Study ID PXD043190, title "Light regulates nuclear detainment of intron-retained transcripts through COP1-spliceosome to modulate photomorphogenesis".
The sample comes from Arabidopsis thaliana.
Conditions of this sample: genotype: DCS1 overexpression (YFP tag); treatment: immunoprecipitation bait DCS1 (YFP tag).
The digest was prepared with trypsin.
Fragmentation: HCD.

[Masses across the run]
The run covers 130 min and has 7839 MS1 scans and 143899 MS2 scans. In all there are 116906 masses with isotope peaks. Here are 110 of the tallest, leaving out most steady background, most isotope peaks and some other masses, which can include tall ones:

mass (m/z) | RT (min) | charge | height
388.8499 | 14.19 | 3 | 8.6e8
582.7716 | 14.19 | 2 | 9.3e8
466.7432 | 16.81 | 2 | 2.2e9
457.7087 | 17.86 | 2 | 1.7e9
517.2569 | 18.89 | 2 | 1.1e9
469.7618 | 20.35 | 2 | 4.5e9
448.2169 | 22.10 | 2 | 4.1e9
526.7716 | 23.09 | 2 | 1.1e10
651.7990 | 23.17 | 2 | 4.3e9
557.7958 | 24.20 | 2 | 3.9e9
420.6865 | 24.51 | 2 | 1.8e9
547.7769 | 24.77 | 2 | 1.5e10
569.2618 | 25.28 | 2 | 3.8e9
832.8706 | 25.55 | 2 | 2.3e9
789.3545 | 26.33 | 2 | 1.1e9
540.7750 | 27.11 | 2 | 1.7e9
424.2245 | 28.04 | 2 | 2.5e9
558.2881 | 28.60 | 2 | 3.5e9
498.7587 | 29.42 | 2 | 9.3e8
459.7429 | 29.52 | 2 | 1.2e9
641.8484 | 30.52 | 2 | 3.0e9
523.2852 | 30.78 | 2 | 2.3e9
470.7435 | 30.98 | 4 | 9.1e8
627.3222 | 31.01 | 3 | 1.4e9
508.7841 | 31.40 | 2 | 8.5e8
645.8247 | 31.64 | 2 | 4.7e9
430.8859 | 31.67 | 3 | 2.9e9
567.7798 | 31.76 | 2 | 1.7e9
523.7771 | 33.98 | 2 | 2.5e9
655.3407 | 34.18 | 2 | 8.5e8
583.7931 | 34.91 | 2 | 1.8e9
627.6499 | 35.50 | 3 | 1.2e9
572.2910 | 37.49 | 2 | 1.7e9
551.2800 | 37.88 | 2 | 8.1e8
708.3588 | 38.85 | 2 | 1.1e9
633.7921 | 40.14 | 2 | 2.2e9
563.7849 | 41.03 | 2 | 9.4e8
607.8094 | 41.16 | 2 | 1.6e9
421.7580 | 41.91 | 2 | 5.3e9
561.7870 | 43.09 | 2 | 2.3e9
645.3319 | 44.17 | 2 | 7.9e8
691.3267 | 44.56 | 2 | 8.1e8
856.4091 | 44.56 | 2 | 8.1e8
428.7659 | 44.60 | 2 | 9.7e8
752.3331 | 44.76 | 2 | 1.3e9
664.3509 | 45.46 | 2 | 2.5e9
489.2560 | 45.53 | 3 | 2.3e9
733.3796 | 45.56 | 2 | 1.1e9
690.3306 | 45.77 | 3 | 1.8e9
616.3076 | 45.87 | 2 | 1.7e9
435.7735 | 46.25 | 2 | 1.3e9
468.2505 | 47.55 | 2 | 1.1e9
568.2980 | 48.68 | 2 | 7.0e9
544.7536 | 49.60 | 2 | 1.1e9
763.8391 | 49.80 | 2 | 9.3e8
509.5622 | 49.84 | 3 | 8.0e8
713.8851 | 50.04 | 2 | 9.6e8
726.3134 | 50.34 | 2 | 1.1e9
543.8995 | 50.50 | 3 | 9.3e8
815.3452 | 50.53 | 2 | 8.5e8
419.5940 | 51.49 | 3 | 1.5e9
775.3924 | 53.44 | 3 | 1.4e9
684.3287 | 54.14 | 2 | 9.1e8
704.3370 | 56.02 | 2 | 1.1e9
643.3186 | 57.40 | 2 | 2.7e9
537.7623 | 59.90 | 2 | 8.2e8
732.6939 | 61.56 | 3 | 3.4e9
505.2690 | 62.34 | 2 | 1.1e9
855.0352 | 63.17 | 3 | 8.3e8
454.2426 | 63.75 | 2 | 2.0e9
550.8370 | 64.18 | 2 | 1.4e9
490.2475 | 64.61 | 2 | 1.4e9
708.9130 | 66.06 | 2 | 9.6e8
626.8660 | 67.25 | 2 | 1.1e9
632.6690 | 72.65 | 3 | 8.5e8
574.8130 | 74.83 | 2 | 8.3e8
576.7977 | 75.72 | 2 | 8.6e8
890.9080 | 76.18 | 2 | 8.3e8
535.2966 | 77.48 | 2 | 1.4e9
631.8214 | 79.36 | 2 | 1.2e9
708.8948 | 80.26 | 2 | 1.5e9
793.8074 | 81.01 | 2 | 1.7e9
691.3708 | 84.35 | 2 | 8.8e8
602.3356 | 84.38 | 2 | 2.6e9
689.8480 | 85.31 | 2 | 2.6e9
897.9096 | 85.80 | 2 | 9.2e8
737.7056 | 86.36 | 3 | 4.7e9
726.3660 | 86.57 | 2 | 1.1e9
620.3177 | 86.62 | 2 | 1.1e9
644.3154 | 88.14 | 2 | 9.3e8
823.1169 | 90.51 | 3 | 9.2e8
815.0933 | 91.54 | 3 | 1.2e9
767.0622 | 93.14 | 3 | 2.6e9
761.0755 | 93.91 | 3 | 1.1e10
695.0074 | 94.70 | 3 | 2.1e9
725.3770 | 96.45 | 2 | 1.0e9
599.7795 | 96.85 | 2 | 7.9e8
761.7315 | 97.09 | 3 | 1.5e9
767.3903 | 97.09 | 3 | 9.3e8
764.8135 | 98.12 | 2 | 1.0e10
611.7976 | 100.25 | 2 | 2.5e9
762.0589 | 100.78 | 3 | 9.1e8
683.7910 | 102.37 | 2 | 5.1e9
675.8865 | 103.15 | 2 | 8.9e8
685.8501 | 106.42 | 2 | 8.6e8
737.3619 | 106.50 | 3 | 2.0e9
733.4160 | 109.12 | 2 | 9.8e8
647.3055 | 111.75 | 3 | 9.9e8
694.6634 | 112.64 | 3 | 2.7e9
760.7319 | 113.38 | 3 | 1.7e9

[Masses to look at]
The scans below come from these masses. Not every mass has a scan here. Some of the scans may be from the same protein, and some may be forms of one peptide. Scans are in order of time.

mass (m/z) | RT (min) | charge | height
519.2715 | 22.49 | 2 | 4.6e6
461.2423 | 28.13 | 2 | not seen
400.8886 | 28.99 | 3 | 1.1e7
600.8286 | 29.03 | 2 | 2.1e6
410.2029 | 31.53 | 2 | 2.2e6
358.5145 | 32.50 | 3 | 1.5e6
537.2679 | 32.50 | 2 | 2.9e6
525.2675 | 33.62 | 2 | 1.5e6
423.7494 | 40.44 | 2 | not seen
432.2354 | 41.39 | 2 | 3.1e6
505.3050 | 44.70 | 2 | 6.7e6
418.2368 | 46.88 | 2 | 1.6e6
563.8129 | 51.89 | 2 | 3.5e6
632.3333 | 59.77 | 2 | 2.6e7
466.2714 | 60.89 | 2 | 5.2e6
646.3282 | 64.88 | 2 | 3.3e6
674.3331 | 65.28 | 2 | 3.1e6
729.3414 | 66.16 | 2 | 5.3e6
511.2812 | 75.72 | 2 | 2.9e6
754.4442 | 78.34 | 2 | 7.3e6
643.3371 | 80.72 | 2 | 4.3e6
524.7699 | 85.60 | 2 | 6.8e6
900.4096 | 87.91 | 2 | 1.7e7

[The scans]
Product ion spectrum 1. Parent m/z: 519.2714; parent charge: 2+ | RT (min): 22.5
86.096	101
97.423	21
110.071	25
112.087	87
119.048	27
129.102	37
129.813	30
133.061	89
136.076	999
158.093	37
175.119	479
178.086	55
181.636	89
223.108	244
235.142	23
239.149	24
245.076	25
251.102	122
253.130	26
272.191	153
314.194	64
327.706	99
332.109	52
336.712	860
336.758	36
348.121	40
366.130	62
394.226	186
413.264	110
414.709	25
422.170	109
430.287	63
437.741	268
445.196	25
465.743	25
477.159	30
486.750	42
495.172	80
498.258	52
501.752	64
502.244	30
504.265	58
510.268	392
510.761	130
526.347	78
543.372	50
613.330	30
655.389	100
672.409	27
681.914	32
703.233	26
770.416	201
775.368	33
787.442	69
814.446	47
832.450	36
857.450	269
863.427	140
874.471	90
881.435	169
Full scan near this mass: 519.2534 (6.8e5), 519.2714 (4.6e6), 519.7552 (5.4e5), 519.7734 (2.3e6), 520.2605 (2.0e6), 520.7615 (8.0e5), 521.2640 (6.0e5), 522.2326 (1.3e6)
Peaks accounted for: 175.119 y(1); 430.287 y(3); 543.372 y(4); 272.191 y(4)++; 672.409 y(5); 336.712 y(5)++; 787.442 y(6); 394.226 y(6)++; 874.471 y(7); 437.741 y(7)++; 251.102 b(2); 366.130 b(3); 495.172 b(4); 863.427 b(7); 158.093 y(1)-NH3; 314.194 y(2)-NH3; 413.264 y(3)-NH3; 526.347 y(4)-NH3; 655.389 y(5)-NH3; 327.706 y(5)-H2O++; 770.416 y(6)-NH3; 857.450 y(7)-NH3; 348.121 b(3)-H2O; 477.159 b(4)-H2O; 223.108 a(2); 510.268 p-H2O++; 510.761 p-NH3++; 245.076 int. DE; 332.109 int. SDE; 445.196 int. SDEI; 86.096 imm L/I; 112.087 imm R-NH3; 136.076 imm Y
Candidate peptides: {"YSDEIVRR": "99%"}

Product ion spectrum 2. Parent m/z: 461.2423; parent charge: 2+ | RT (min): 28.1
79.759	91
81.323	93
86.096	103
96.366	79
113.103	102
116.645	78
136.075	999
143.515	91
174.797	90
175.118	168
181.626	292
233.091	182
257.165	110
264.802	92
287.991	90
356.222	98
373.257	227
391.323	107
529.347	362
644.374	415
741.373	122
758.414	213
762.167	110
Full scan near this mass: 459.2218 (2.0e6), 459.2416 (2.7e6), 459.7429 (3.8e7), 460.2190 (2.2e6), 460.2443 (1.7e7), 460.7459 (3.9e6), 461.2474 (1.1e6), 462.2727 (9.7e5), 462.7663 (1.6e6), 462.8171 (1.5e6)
Peaks accounted for: 175.118 y(1); 373.257 y(3); 529.347 y(5); 644.374 y(6); 758.414 y(7); 257.165 y(2)-NH3; 136.075 imm Y
Candidate peptides: {"YNDGVVVR": "99%"}

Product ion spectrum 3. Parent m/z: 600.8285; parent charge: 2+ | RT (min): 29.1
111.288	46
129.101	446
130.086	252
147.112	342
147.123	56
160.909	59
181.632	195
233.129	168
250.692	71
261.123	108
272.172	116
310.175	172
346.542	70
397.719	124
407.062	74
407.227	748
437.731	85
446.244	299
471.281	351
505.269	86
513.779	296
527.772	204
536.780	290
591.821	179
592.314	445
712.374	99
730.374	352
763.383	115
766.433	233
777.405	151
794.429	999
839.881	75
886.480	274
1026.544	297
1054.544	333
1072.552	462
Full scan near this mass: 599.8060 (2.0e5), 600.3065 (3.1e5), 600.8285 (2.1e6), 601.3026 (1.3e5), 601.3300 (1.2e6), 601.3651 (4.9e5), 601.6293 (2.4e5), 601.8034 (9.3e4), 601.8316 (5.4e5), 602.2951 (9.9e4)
Peaks accounted for: 147.112 y(1); 310.175 y(2); 407.227 y(3); 730.374 y(6); 886.480 y(7); 1072.552 y(8); 536.780 y(8)++; 471.281 b(3); 794.429 b(6); 397.719 b(6)++; 446.244 b(7)++; 1054.544 b(8); 527.772 b(8)++; 129.101 y(1)-H2O; 130.086 y(1)-NH3; 777.405 b(6)-NH3; 437.731 b(7)-NH3++; 766.433 a(6); 1026.544 a(8); 591.821 p-H2O++; 592.314 p-NH3++; 233.129 int. PY-CO; 261.123 int. PY
Candidate peptides: {"KWRPPEPYK": "99%"}

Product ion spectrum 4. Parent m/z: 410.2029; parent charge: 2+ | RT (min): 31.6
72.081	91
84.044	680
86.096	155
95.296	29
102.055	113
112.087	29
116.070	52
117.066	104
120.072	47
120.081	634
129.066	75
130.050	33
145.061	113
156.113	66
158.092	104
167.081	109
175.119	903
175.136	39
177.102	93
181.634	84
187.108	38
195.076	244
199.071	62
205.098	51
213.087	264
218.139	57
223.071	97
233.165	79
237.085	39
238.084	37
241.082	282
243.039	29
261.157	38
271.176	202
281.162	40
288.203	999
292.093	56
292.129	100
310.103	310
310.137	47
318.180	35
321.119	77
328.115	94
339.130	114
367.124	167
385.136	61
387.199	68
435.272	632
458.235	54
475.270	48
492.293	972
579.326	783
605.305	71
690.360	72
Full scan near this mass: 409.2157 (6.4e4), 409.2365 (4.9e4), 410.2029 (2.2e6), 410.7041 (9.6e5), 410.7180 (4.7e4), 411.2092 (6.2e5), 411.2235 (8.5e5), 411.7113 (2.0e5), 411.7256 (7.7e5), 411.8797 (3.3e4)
Peaks accounted for: 175.119 y(1); 288.203 y(2); 435.272 y(3); 492.293 y(4); 579.326 y(5); 690.360 y(6); 241.082 b(2); 328.115 b(3); 385.136 b(4); 158.092 y(1)-NH3; 271.176 y(2)-NH3; 475.270 y(4)-NH3; 281.162 y(5)-H2O++; 223.071 b(2)-H2O; 310.103 b(3)-H2O; 367.124 b(4)-H2O; 102.055 a(1); 213.087 a(2); 117.066 int. SG-CO; 145.061 int. SG; 177.102 int. GF-CO; 199.071 int. E[Dehydrated]S; 205.098 int. GF; 292.129 int. SGF; 318.180 int. GFL; 84.044 imm E-H2O; 86.096 imm L/I; 112.087 imm R-NH3; 120.081 imm F
Candidate peptides: {"EE[Dehydrated]SGFLR": "60%", "E[Dehydrated]ESGFLR": "30%"}

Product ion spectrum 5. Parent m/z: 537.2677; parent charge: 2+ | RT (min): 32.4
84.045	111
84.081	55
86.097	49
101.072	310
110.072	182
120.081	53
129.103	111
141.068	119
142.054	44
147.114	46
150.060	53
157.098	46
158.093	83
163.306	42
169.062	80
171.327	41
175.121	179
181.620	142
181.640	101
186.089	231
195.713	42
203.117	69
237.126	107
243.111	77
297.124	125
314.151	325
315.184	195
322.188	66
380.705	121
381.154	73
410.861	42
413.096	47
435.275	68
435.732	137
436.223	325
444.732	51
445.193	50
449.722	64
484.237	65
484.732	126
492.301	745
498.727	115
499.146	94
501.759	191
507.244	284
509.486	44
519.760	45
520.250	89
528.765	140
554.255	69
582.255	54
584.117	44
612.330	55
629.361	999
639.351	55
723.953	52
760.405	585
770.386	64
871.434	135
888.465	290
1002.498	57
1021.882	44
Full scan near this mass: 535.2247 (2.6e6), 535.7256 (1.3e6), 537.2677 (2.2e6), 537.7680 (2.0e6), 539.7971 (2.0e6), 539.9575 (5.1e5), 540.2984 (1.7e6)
Peaks accounted for: 175.121 y(1); 322.188 y(2); 435.275 y(3); 492.301 y(4); 629.361 y(5); 315.184 y(5)++; 760.405 y(6); 380.705 y(6)++; 888.465 y(7); 444.732 y(7)++; 1002.498 y(8); 501.759 y(8)++; 186.089 b(2); 314.151 b(3); 445.193 b(4); 582.255 b(5); 612.330 y(5)-NH3; 871.434 y(7)-NH3; 436.223 y(7)-NH3++; 169.062 b(2)-NH3; 297.124 b(3)-NH3; 158.093 a(2); 554.255 a(5); 528.765 p-NH3++; 243.111 int. NQ; 84.045 imm Q-NH3; 86.097 imm L/I; 101.072 imm Q; 110.072 imm H; 120.081 imm F
Candidate peptides: {"ANQMHGLFR": "99%"}

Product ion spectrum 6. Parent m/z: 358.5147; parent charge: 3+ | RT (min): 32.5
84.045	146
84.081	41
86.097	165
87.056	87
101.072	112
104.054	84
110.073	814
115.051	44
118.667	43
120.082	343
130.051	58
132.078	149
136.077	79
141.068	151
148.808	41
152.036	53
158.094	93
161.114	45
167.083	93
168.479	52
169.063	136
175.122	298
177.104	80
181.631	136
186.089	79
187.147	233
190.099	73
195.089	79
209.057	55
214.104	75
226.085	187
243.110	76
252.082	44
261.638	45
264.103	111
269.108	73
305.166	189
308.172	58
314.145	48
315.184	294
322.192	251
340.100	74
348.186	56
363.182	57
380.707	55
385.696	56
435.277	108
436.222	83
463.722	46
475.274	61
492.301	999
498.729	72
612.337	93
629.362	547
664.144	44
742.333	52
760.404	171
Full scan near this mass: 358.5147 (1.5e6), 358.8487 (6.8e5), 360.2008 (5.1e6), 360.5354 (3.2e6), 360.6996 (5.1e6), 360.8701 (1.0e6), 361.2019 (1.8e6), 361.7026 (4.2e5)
The same neutral mass as scan 5, at another charge and at about the same time. Recurring here: scan 5's y(1), y(2), y(3), y(4), y(5), y(5)++, y(6) and y(6)++.
Peaks accounted for: 175.122 y(1); 322.192 y(2); 435.277 y(3); 492.301 y(4); 629.362 y(5); 315.184 y(5)++; 760.404 y(6); 380.707 y(6)++; 186.089 b(2); 305.166 y(2)-NH3; 475.274 y(4)-NH3; 612.337 y(5)-NH3; 436.222 y(7)-NH3++; 169.063 b(2)-NH3; 158.094 a(2); 195.089 int. HG; 269.108 int. MH; 84.045 imm Q-NH3; 86.097 imm L/I; 87.056 imm N; 101.072 imm Q; 104.054 imm M; 110.073 imm H; 120.082 imm F
Candidate peptides: {"ANQMHGLFR": "99%"}

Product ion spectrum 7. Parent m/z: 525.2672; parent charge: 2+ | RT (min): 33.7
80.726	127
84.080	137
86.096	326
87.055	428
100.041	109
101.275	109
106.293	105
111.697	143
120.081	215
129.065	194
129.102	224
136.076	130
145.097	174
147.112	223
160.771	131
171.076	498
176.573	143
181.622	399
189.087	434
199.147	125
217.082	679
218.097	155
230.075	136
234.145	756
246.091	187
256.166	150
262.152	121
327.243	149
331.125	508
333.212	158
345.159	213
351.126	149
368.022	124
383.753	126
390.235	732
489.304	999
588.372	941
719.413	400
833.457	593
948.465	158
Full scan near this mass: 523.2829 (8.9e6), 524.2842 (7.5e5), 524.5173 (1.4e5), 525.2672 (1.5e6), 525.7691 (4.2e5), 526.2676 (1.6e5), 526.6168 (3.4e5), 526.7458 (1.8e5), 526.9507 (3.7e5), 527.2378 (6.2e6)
Peaks accounted for: 147.112 y(1); 234.145 y(2); 333.212 y(3); 390.235 y(4); 489.304 y(5); 588.372 y(6); 719.413 y(7); 833.457 y(8); 217.082 b(2); 331.125 b(3); 129.102 y(1)-H2O; 189.087 a(2); 218.097 int. NM-CO; 230.075 int. DN; 246.091 int. NM; 256.166 int. VVG; 345.159 int. NMV; 84.080 imm K-NH3; 87.055 imm N
Candidate peptides: {"TDNMVVGVSK": "99%"}

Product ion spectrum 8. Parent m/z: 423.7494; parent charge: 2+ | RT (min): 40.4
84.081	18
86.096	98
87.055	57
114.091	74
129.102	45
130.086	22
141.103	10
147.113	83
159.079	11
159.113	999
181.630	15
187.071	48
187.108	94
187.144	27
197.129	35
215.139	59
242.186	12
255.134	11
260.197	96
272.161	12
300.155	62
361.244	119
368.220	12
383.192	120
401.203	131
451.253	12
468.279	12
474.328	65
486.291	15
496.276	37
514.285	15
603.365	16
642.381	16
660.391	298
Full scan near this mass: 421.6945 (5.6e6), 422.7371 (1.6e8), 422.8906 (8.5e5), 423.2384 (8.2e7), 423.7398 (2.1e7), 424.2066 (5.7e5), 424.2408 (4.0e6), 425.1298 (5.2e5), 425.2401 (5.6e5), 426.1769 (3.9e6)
Peaks accounted for: 147.113 y(1); 260.197 y(2); 361.244 y(3); 474.328 y(4); 603.365 y(5); 660.391 y(6); 187.108 b(2); 129.102 y(1)-H2O; 130.086 y(1)-NH3; 242.186 y(2)-H2O; 642.381 y(6)-H2O; 159.113 a(2); 187.071 int. GE; 187.144 int. IT-CO; 197.129 int. IT-H2O; 215.139 int. IT; 300.155 int. GEI; 401.203 int. GEIT; 84.081 imm K-NH3; 86.096 imm L/I
Candidate peptides: {"SVGEITLK": "99%"}

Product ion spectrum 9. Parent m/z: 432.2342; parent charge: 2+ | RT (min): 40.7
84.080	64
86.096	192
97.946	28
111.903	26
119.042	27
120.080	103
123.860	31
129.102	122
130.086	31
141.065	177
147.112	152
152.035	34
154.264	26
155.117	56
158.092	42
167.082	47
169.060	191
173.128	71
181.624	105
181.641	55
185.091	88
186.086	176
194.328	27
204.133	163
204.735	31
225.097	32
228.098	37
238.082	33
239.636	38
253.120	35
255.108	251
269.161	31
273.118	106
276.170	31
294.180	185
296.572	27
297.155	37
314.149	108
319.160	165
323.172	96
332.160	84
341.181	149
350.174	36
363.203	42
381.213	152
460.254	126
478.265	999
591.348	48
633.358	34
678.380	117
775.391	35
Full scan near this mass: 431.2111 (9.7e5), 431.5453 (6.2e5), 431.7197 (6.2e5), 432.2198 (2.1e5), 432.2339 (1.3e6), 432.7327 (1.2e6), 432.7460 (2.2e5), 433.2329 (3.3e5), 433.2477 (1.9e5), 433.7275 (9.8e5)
Peaks accounted for: 147.112 y(1); 294.180 y(2); 381.213 y(3); 478.265 y(4); 239.636 y(4)++; 591.348 y(5); 678.380 y(6); 186.086 b(2); 273.118 b(3); 129.102 y(1)-H2O; 130.086 y(1)-NH3; 276.170 y(2)-H2O; 363.203 y(3)-H2O; 460.254 y(4)-H2O; 775.391 y(7)-NH3; 169.060 b(2)-NH3; 255.108 b(3)-H2O; 158.092 a(2); 167.082 int. PS-H2O; 185.091 int. PS; 314.149 int. PSF-H2O; 332.160 int. PSF; 84.080 imm K-NH3; 86.096 imm L/I; 120.080 imm F
Candidate peptides: {"ANSIPSFK": "99%"}

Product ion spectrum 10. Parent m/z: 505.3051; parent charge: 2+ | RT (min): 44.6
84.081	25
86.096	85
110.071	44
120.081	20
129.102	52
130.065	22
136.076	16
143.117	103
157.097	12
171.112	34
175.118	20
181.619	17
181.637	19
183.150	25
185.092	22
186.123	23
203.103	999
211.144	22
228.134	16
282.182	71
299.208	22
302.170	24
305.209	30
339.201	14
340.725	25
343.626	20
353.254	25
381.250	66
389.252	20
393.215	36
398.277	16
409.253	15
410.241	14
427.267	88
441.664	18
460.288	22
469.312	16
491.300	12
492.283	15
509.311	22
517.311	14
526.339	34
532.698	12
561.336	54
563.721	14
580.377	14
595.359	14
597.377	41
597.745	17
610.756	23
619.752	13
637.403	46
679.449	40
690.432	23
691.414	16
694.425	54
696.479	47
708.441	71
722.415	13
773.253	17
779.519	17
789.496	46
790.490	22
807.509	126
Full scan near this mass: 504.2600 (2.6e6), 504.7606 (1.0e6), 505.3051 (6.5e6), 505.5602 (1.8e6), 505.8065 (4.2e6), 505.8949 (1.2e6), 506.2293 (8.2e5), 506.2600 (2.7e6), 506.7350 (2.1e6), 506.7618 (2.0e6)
Peaks accounted for: 203.103 y(2); 302.170 y(3); 171.112 b(2); 299.208 b(3); 427.267 b(4); 637.403 b(6); 708.441 b(7); 807.509 b(8); 185.092 y(2)-H2O; 282.182 b(3)-NH3; 409.253 b(4)-H2O; 410.241 b(4)-NH3; 690.432 b(7)-H2O; 691.414 b(7)-NH3; 789.496 b(8)-H2O; 790.490 b(8)-NH3; 143.117 a(2); 779.519 a(8); 183.150 int. PI-CO; 186.123 int. GK; 211.144 int. PI; 339.201 int. QPI; 381.250 int. PIAV; 84.081 imm K-NH3; 86.096 imm L/I
Candidate peptides: {"IGKQPIAVPS": "99%"}

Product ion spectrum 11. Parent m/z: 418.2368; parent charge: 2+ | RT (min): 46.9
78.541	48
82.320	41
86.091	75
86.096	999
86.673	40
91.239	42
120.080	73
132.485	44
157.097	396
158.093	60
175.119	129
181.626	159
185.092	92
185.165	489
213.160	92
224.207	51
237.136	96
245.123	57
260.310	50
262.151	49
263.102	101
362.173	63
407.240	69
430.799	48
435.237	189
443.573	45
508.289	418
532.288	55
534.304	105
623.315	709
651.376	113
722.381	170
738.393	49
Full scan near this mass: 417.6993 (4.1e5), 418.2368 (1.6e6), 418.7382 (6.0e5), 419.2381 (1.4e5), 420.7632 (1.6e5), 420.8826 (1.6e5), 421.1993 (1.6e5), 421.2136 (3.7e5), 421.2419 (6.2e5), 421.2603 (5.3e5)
Peaks accounted for: 175.119 y(1); 262.151 y(2); 508.289 y(4); 623.315 y(5); 722.381 y(6); 213.160 b(2); 158.093 y(1)-NH3; 245.123 y(2)-NH3; 185.165 a(2); 263.102 int. DF; 362.173 int. VDF; 86.096 imm L/I; 120.080 imm F
Candidate peptides: {"IVDFVSR": "85%"}

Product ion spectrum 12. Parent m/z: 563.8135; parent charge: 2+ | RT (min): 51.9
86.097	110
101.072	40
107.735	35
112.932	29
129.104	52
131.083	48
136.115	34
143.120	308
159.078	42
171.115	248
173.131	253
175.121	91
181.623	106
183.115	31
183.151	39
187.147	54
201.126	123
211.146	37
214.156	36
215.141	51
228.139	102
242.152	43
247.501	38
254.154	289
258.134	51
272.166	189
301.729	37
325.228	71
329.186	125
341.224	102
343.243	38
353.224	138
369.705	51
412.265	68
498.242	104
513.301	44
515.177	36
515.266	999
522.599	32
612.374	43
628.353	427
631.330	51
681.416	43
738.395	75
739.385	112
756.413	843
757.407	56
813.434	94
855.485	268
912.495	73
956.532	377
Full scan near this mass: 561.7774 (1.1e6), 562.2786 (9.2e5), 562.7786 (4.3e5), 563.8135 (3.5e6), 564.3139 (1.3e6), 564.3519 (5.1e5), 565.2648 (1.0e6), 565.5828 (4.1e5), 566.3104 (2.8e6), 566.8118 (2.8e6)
Peaks accounted for: 175.121 y(1); 515.266 y(5); 258.134 y(5)++; 628.353 y(6); 756.413 y(7); 855.485 y(8); 956.532 y(9); 171.115 b(2); 272.166 b(3); 612.374 b(6); 498.242 y(5)-NH3; 738.395 y(7)-H2O; 739.385 y(7)-NH3; 369.705 y(7)-H2O++; 254.154 b(3)-H2O; 353.224 b(4)-H2O; 143.120 a(2); 173.131 int. VT-CO; 183.115 int. VT-H2O; 183.151 int. LP-CO; 201.126 int. VT; 211.146 int. LP; 214.156 int. QL-CO; 228.139 int. VQ; 242.152 int. QL; 329.186 int. TVQ; 341.224 int. VQL; 86.097 imm L/I; 101.072 imm Q
Candidate peptides: {"AVTVQLPGGER": "99%"}

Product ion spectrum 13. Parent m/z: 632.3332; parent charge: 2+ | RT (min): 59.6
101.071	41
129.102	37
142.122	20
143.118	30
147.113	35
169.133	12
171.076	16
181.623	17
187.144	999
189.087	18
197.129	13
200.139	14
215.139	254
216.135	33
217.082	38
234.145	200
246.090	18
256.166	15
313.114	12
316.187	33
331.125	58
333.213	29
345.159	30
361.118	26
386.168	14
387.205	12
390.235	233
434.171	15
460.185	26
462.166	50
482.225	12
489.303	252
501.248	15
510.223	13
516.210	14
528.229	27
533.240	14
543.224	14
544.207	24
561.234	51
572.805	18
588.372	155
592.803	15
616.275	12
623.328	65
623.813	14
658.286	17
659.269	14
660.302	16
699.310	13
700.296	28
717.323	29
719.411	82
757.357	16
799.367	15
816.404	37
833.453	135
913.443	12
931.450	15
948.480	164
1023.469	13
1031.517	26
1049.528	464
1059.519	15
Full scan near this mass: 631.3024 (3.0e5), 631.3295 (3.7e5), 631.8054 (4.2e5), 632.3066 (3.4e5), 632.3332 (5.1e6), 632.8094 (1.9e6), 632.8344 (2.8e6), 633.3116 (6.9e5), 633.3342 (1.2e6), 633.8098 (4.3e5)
Against scan 7, this peptide measures about 214.13 Da heavier. Recurring here: that scan's y(1), y(2), y(3), y(4), y(5), y(6), y(7) and y(8).
Peaks accounted for: 147.113 y(1); 234.145 y(2); 333.213 y(3); 390.235 y(4); 489.303 y(5); 588.372 y(6); 719.411 y(7); 833.453 y(8); 948.480 y(9); 1049.528 y(10); 215.139 b(2); 316.187 b(3); 931.450 b(9); 129.102 y(1)-H2O; 216.135 y(2)-H2O; 1031.517 y(10)-H2O; 572.805 y(11)-H2O++; 197.129 b(2)-H2O; 528.229 b(5)-NH3; 658.286 b(6)-H2O; 659.269 b(6)-NH3; 757.357 b(7)-H2O; 913.443 b(9)-H2O; 187.144 a(2); 623.328 p-H2O++; 189.087 int. TD-CO; 217.082 int. TD; 246.090 int. NM; 256.166 int. VVG; 313.114 int. TDN-H2O; 331.125 int. TDN; 345.159 int. NMV; 361.118 int. DNM; 387.205 int. MVVG; 460.185 int. DNMV; 462.166 int. TDNM
Candidate peptides: {"TLTDNMVVGVSK": "99%"}

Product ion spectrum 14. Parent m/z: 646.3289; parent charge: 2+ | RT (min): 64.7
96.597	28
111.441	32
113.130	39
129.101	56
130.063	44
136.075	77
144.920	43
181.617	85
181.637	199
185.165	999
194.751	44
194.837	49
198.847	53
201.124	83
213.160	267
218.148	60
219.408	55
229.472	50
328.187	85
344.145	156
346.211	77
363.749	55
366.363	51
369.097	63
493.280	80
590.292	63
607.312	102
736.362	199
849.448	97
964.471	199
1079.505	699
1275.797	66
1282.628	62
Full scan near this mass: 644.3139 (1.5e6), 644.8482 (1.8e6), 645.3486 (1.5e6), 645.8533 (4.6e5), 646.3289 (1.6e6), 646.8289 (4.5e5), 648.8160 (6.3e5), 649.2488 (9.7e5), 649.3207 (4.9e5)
Peaks accounted for: 218.148 y(2); 346.211 y(3); 493.280 y(4); 607.312 y(5); 736.362 y(6); 849.448 y(7); 964.471 y(8); 1079.505 y(9); 213.160 b(2); 328.187 b(3); 129.101 y(1)-H2O; 201.124 y(2)-NH3; 590.292 y(5)-NH3; 185.165 a(2); 344.145 int. IDD
Candidate peptides: {"VIDDLENFQAK": "99%"}

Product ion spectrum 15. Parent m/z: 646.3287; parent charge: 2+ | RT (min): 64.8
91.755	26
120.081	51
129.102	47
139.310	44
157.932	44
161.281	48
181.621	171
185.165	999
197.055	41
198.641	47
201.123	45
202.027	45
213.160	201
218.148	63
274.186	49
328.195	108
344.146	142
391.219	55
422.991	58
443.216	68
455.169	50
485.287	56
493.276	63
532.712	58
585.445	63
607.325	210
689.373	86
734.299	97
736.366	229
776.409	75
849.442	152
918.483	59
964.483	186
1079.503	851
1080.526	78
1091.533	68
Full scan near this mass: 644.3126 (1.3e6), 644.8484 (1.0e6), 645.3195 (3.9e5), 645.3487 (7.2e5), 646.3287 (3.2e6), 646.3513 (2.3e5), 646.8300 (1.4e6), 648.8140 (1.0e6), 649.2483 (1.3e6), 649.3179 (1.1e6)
The same precursor as scan 14 and at about the same time. The peaks in common include that scan's b(2), y(2), y(4), y(5), y(6), y(7), y(8) and y(9).
Peaks accounted for: 218.148 y(2); 493.276 y(4); 607.325 y(5); 736.366 y(6); 849.442 y(7); 964.483 y(8); 1079.503 y(9); 213.160 b(2); 443.216 b(4); 129.102 y(1)-H2O; 201.123 y(2)-NH3; 185.165 a(2); 344.146 int. IDD; 120.081 imm F
Candidate peptides: {"VIDDLENFQAK": "99%"}

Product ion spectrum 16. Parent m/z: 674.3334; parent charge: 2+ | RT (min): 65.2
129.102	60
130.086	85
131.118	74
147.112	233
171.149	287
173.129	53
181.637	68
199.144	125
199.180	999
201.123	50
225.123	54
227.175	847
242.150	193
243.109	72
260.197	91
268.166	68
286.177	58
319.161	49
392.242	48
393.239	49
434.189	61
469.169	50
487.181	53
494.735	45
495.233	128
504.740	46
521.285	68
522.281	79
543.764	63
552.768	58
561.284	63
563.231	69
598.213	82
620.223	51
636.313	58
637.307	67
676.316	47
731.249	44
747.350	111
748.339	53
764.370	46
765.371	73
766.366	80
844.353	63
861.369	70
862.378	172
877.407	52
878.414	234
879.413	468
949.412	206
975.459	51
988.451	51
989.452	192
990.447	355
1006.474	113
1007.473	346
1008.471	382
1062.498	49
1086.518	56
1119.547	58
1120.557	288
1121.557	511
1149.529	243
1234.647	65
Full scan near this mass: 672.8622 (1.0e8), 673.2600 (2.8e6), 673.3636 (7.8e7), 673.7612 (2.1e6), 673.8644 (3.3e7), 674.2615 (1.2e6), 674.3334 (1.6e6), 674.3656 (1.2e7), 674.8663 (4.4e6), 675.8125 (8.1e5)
Peaks accounted for: 147.112 y(1); 319.161 y(3); 434.189 y(4); 563.231 y(5); 676.316 y(6); 747.350 y(7); 862.378 y(8); 949.412 y(9); 1062.498 y(10); 1149.529 y(11); 199.144 b(2); 286.177 b(3); 129.102 y(1)-H2O; 130.086 y(1)-NH3; 268.166 b(3)-H2O; 171.149 a(2)
Candidate peptides: {"VVSLSDAIEDDGK": "99%"}

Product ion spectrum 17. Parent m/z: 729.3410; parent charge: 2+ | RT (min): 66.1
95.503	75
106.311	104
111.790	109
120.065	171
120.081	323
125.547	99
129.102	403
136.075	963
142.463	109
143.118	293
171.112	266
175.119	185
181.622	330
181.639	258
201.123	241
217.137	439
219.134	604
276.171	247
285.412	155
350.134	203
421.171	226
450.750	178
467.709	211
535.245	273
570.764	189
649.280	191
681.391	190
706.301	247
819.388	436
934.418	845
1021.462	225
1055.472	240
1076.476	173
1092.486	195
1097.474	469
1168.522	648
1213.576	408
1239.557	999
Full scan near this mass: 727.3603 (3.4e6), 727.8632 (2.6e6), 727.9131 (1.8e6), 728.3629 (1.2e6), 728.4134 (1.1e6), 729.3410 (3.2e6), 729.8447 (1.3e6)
Peaks accounted for: 120.065 y(1); 219.134 y(2); 276.171 b(2); 649.280 b(5); 706.301 b(6); 819.388 b(7); 934.418 b(8); 467.709 b(8)++; 1097.474 b(9); 1168.522 b(10); 1239.557 b(11); 201.123 y(2)-H2O; 143.118 int. GI-CO; 171.112 int. GI; 350.134 int. DYA; 421.171 int. DYAA; 120.081 imm F; 136.075 imm Y
Candidate peptides: {"FKEEDGIDYAAVT": "99%"}

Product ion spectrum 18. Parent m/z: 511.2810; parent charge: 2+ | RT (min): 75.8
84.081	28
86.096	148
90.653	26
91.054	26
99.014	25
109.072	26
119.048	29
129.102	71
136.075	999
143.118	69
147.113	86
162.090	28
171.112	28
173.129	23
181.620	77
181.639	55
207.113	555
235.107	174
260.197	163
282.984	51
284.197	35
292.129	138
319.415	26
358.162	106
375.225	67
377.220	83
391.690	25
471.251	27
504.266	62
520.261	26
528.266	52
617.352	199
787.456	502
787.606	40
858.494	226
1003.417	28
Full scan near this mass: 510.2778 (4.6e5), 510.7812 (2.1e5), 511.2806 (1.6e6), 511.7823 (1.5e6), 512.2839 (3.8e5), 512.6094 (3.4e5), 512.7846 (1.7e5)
Peaks accounted for: 147.113 y(1); 260.197 y(2); 375.225 y(3); 504.266 y(4); 617.352 y(5); 787.456 y(7); 858.494 y(8); 235.107 b(2); 292.129 b(3); 129.102 y(1)-H2O; 207.113 a(2); 143.118 int. GI-CO; 171.112 int. GI; 284.197 int. GIL; 358.162 int. LED; 84.081 imm K-NH3; 86.096 imm L/I; 136.075 imm Y
Candidate peptides: {"YAGILEDLK": "99%"}

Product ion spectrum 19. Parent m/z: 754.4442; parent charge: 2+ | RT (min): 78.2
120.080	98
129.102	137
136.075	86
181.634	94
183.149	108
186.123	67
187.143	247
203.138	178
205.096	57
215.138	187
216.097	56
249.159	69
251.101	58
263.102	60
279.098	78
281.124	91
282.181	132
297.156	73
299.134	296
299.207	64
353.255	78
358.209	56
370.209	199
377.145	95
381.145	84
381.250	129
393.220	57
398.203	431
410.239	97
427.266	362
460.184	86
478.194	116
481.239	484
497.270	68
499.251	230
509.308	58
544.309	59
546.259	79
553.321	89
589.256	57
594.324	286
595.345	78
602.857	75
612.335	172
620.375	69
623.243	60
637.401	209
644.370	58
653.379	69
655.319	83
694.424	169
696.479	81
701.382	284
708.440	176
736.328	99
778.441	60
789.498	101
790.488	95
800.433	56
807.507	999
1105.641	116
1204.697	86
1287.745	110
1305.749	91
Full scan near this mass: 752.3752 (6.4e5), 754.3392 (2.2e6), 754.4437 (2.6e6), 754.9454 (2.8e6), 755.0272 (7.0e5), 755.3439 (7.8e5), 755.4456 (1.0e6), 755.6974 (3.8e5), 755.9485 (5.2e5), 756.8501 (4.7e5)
Against scan 10, this peptide measures about 498.28 Da heavier. The peaks in common include that scan's b(3), b(4), b(6), b(7) and b(8). Shifted by that mass: scan 10's y(2) to 701.382 (y(7) here).
Peaks accounted for: 203.138 y(2); 701.382 y(7); 299.207 b(3); 427.266 b(4); 637.401 b(6); 708.440 b(7); 807.507 b(8); 1105.641 b(11); 553.321 b(11)++; 1204.697 b(12); 602.857 b(12)++; 1305.749 b(13); 653.379 b(13)++; 282.181 b(3)-NH3; 410.239 b(4)-NH3; 620.375 b(6)-NH3; 789.498 b(8)-H2O; 790.488 b(8)-NH3; 1287.745 b(13)-H2O; 644.370 b(13)-H2O++; 281.124 int. PSN-H2O; 299.134 int. PSN; 381.250 int. PIAV; 398.203 int. VPSN; 499.251 int. PSNVT; 612.335 int. PSNVTI
Candidate peptides: {"IGKQPIAVPSNVTIA": "99%"}

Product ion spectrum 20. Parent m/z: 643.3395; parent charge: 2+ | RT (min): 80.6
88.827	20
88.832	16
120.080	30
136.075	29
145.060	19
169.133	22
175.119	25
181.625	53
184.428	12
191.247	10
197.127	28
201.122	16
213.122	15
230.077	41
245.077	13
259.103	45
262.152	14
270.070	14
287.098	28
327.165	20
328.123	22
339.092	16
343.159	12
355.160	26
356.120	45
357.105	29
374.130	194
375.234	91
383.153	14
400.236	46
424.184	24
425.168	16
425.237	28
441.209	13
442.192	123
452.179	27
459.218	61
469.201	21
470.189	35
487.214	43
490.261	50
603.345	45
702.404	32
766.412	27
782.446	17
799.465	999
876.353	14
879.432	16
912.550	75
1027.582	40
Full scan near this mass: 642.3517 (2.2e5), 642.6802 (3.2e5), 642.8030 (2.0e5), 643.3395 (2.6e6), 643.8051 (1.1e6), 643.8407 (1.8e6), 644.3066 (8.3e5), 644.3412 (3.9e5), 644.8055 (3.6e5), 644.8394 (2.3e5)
Peaks accounted for: 175.119 y(1); 262.152 y(2); 375.234 y(3); 490.261 y(4); 603.345 y(5); 799.465 y(7); 400.236 y(7)++; 912.550 y(8); 1027.582 y(9); 145.060 b(2); 259.103 b(3); 374.130 b(4); 487.214 b(5); 782.446 y(7)-NH3; 356.120 b(4)-H2O; 357.105 b(4)-NH3; 469.201 b(5)-H2O; 470.189 b(5)-NH3; 459.218 a(5); 169.133 int. PV-CO; 197.127 int. PV; 201.122 int. LS; 230.077 int. ND; 287.098 int. GND; 343.159 int. NDL; 425.237 int. DLPV
Candidate peptides: {"SGNDLPVIDLSR": "99%"}

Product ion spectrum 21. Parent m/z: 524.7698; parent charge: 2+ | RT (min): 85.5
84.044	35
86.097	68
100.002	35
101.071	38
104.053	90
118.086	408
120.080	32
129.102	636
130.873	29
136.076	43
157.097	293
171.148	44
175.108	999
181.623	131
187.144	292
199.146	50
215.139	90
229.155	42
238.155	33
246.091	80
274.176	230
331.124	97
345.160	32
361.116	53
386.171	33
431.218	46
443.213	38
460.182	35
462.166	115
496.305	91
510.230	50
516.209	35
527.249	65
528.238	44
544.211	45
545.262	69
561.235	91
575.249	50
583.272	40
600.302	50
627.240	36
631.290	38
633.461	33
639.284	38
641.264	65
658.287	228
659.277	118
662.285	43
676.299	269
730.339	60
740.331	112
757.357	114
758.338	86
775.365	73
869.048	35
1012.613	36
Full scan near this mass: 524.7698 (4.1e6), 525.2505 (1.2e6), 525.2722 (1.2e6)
Against scan 13, this peptide measures about 215.13 Da lighter. Shared peaks include that scan's b(2). Moved by the same mass: scan 13's y(3) to 118.086 (y(1) here), y(4) to 175.108 (y(2) here), y(5) to 274.176 (y(3) here).
Peaks accounted for: 118.086 y(1); 175.108 y(2); 274.176 y(3); 215.139 b(2); 431.218 b(4); 545.262 b(5); 676.299 b(6); 775.365 b(7); 157.097 y(2)-H2O; 527.249 b(5)-H2O; 658.287 b(6)-H2O; 659.277 b(6)-NH3; 757.357 b(7)-H2O; 758.338 b(7)-NH3; 187.144 a(2); 171.148 int. VV-CO; 199.146 int. VV; 246.091 int. NM; 331.124 int. TDN; 345.160 int. NMV; 361.116 int. DNM; 462.166 int. TDNM; 86.097 imm L/I; 104.053 imm M
Candidate peptides: {"TLTDNMVVGV": "99%"}

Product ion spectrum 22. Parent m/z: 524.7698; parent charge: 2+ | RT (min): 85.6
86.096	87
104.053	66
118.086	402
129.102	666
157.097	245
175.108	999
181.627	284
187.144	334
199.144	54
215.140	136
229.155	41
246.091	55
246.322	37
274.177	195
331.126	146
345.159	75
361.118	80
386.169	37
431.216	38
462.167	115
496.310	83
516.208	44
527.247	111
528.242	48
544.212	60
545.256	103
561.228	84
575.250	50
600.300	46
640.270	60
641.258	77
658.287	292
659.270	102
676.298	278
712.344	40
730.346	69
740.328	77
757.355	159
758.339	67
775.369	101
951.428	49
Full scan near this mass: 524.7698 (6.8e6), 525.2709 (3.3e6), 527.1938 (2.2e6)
Same precursor as scan 21 and at about the same time. Recurring here: that scan's b(2), b(4), b(5), b(6), b(7), y(1), y(2) and y(3).
Peaks accounted for: 118.086 y(1); 175.108 y(2); 274.177 y(3); 215.140 b(2); 431.216 b(4); 545.256 b(5); 676.298 b(6); 775.369 b(7); 157.097 y(2)-H2O; 527.247 b(5)-H2O; 658.287 b(6)-H2O; 659.270 b(6)-NH3; 757.355 b(7)-H2O; 758.339 b(7)-NH3; 187.144 a(2); 199.144 int. VV; 246.091 int. NM; 331.126 int. TDN; 345.159 int. NMV; 361.118 int. DNM; 462.167 int. TDNM; 86.096 imm L/I; 104.053 imm M
Candidate peptides: {"TLTDNMVVGV": "99%"}

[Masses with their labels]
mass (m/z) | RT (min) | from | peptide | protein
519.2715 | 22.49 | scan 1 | YSDEIVRR | RPL6
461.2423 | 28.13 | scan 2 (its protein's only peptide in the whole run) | YNDGVVVR | NRPA2 (rests on one peptide)
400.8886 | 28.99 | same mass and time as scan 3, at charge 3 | KWRPPEPYK | RPL6
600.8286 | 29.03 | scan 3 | KWRPPEPYK | RPL6
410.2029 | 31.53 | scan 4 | EE[Dehydrated]SGFLR (site uncertain) | RPL6
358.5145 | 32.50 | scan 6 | ANQMHGLFR | RPL6
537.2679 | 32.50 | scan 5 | ANQMHGLFR | RPL6
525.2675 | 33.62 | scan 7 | TDNMVVGVSK | RPL6
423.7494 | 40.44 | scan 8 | SVGEITLK | PSBO1 (or a close relative)
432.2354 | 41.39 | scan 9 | ANSIPSFK | At2g17340
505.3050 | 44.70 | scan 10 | IGKQPIAVPS | RPL6
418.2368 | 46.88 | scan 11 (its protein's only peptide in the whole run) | IVDFVSR | GC5 (rests on one peptide)
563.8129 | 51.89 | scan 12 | AVTVQLPGGER | PSBO1 (or a close relative)
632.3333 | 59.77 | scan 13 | TLTDNMVVGVSK | RPL6
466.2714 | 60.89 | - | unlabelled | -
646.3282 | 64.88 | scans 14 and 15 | VIDDLENFQAK | At2g17340
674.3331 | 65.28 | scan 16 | VVSLSDAIEDDGK | At2g17340
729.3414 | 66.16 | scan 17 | FKEEDGIDYAAVT | PSBO1 (or a close relative)
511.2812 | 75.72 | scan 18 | YAGILEDLK | At2g17340
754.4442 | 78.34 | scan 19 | IGKQPIAVPSNVTIA | RPL6
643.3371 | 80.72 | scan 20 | SGNDLPVIDLSR | At2g17340
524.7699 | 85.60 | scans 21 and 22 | TLTDNMVVGV | RPL6
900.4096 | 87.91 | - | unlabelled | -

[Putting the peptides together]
- Scans 1, 3, 4, 5, 6, 7, 10, 13, 19, 21 and 22: 9 peptides of Large ribosomal subunit protein uL6c (RPL6, O23049). These scans cover residues 46-60, 88-94, 104-124, 193-201 and 207-214 of its 223 residues.
- Scans 8, 12 and 17: 3 peptides of Oxygen-evolving enhancer protein 1-1, chloroplastic (PSBO1, P23321). These scans cover residues 188-208 and 281-288 of its 332 residues. Each could also come from a close relative.
- Scans 9, 14, 15, 16, 18 and 20: 5 peptides of Damage-control phosphatase At2g17340 (At2g17340, Q949P3). These scans cover residues 50-57, 80-88, 138-150, 196-206 and 289-300 of its 367 residues.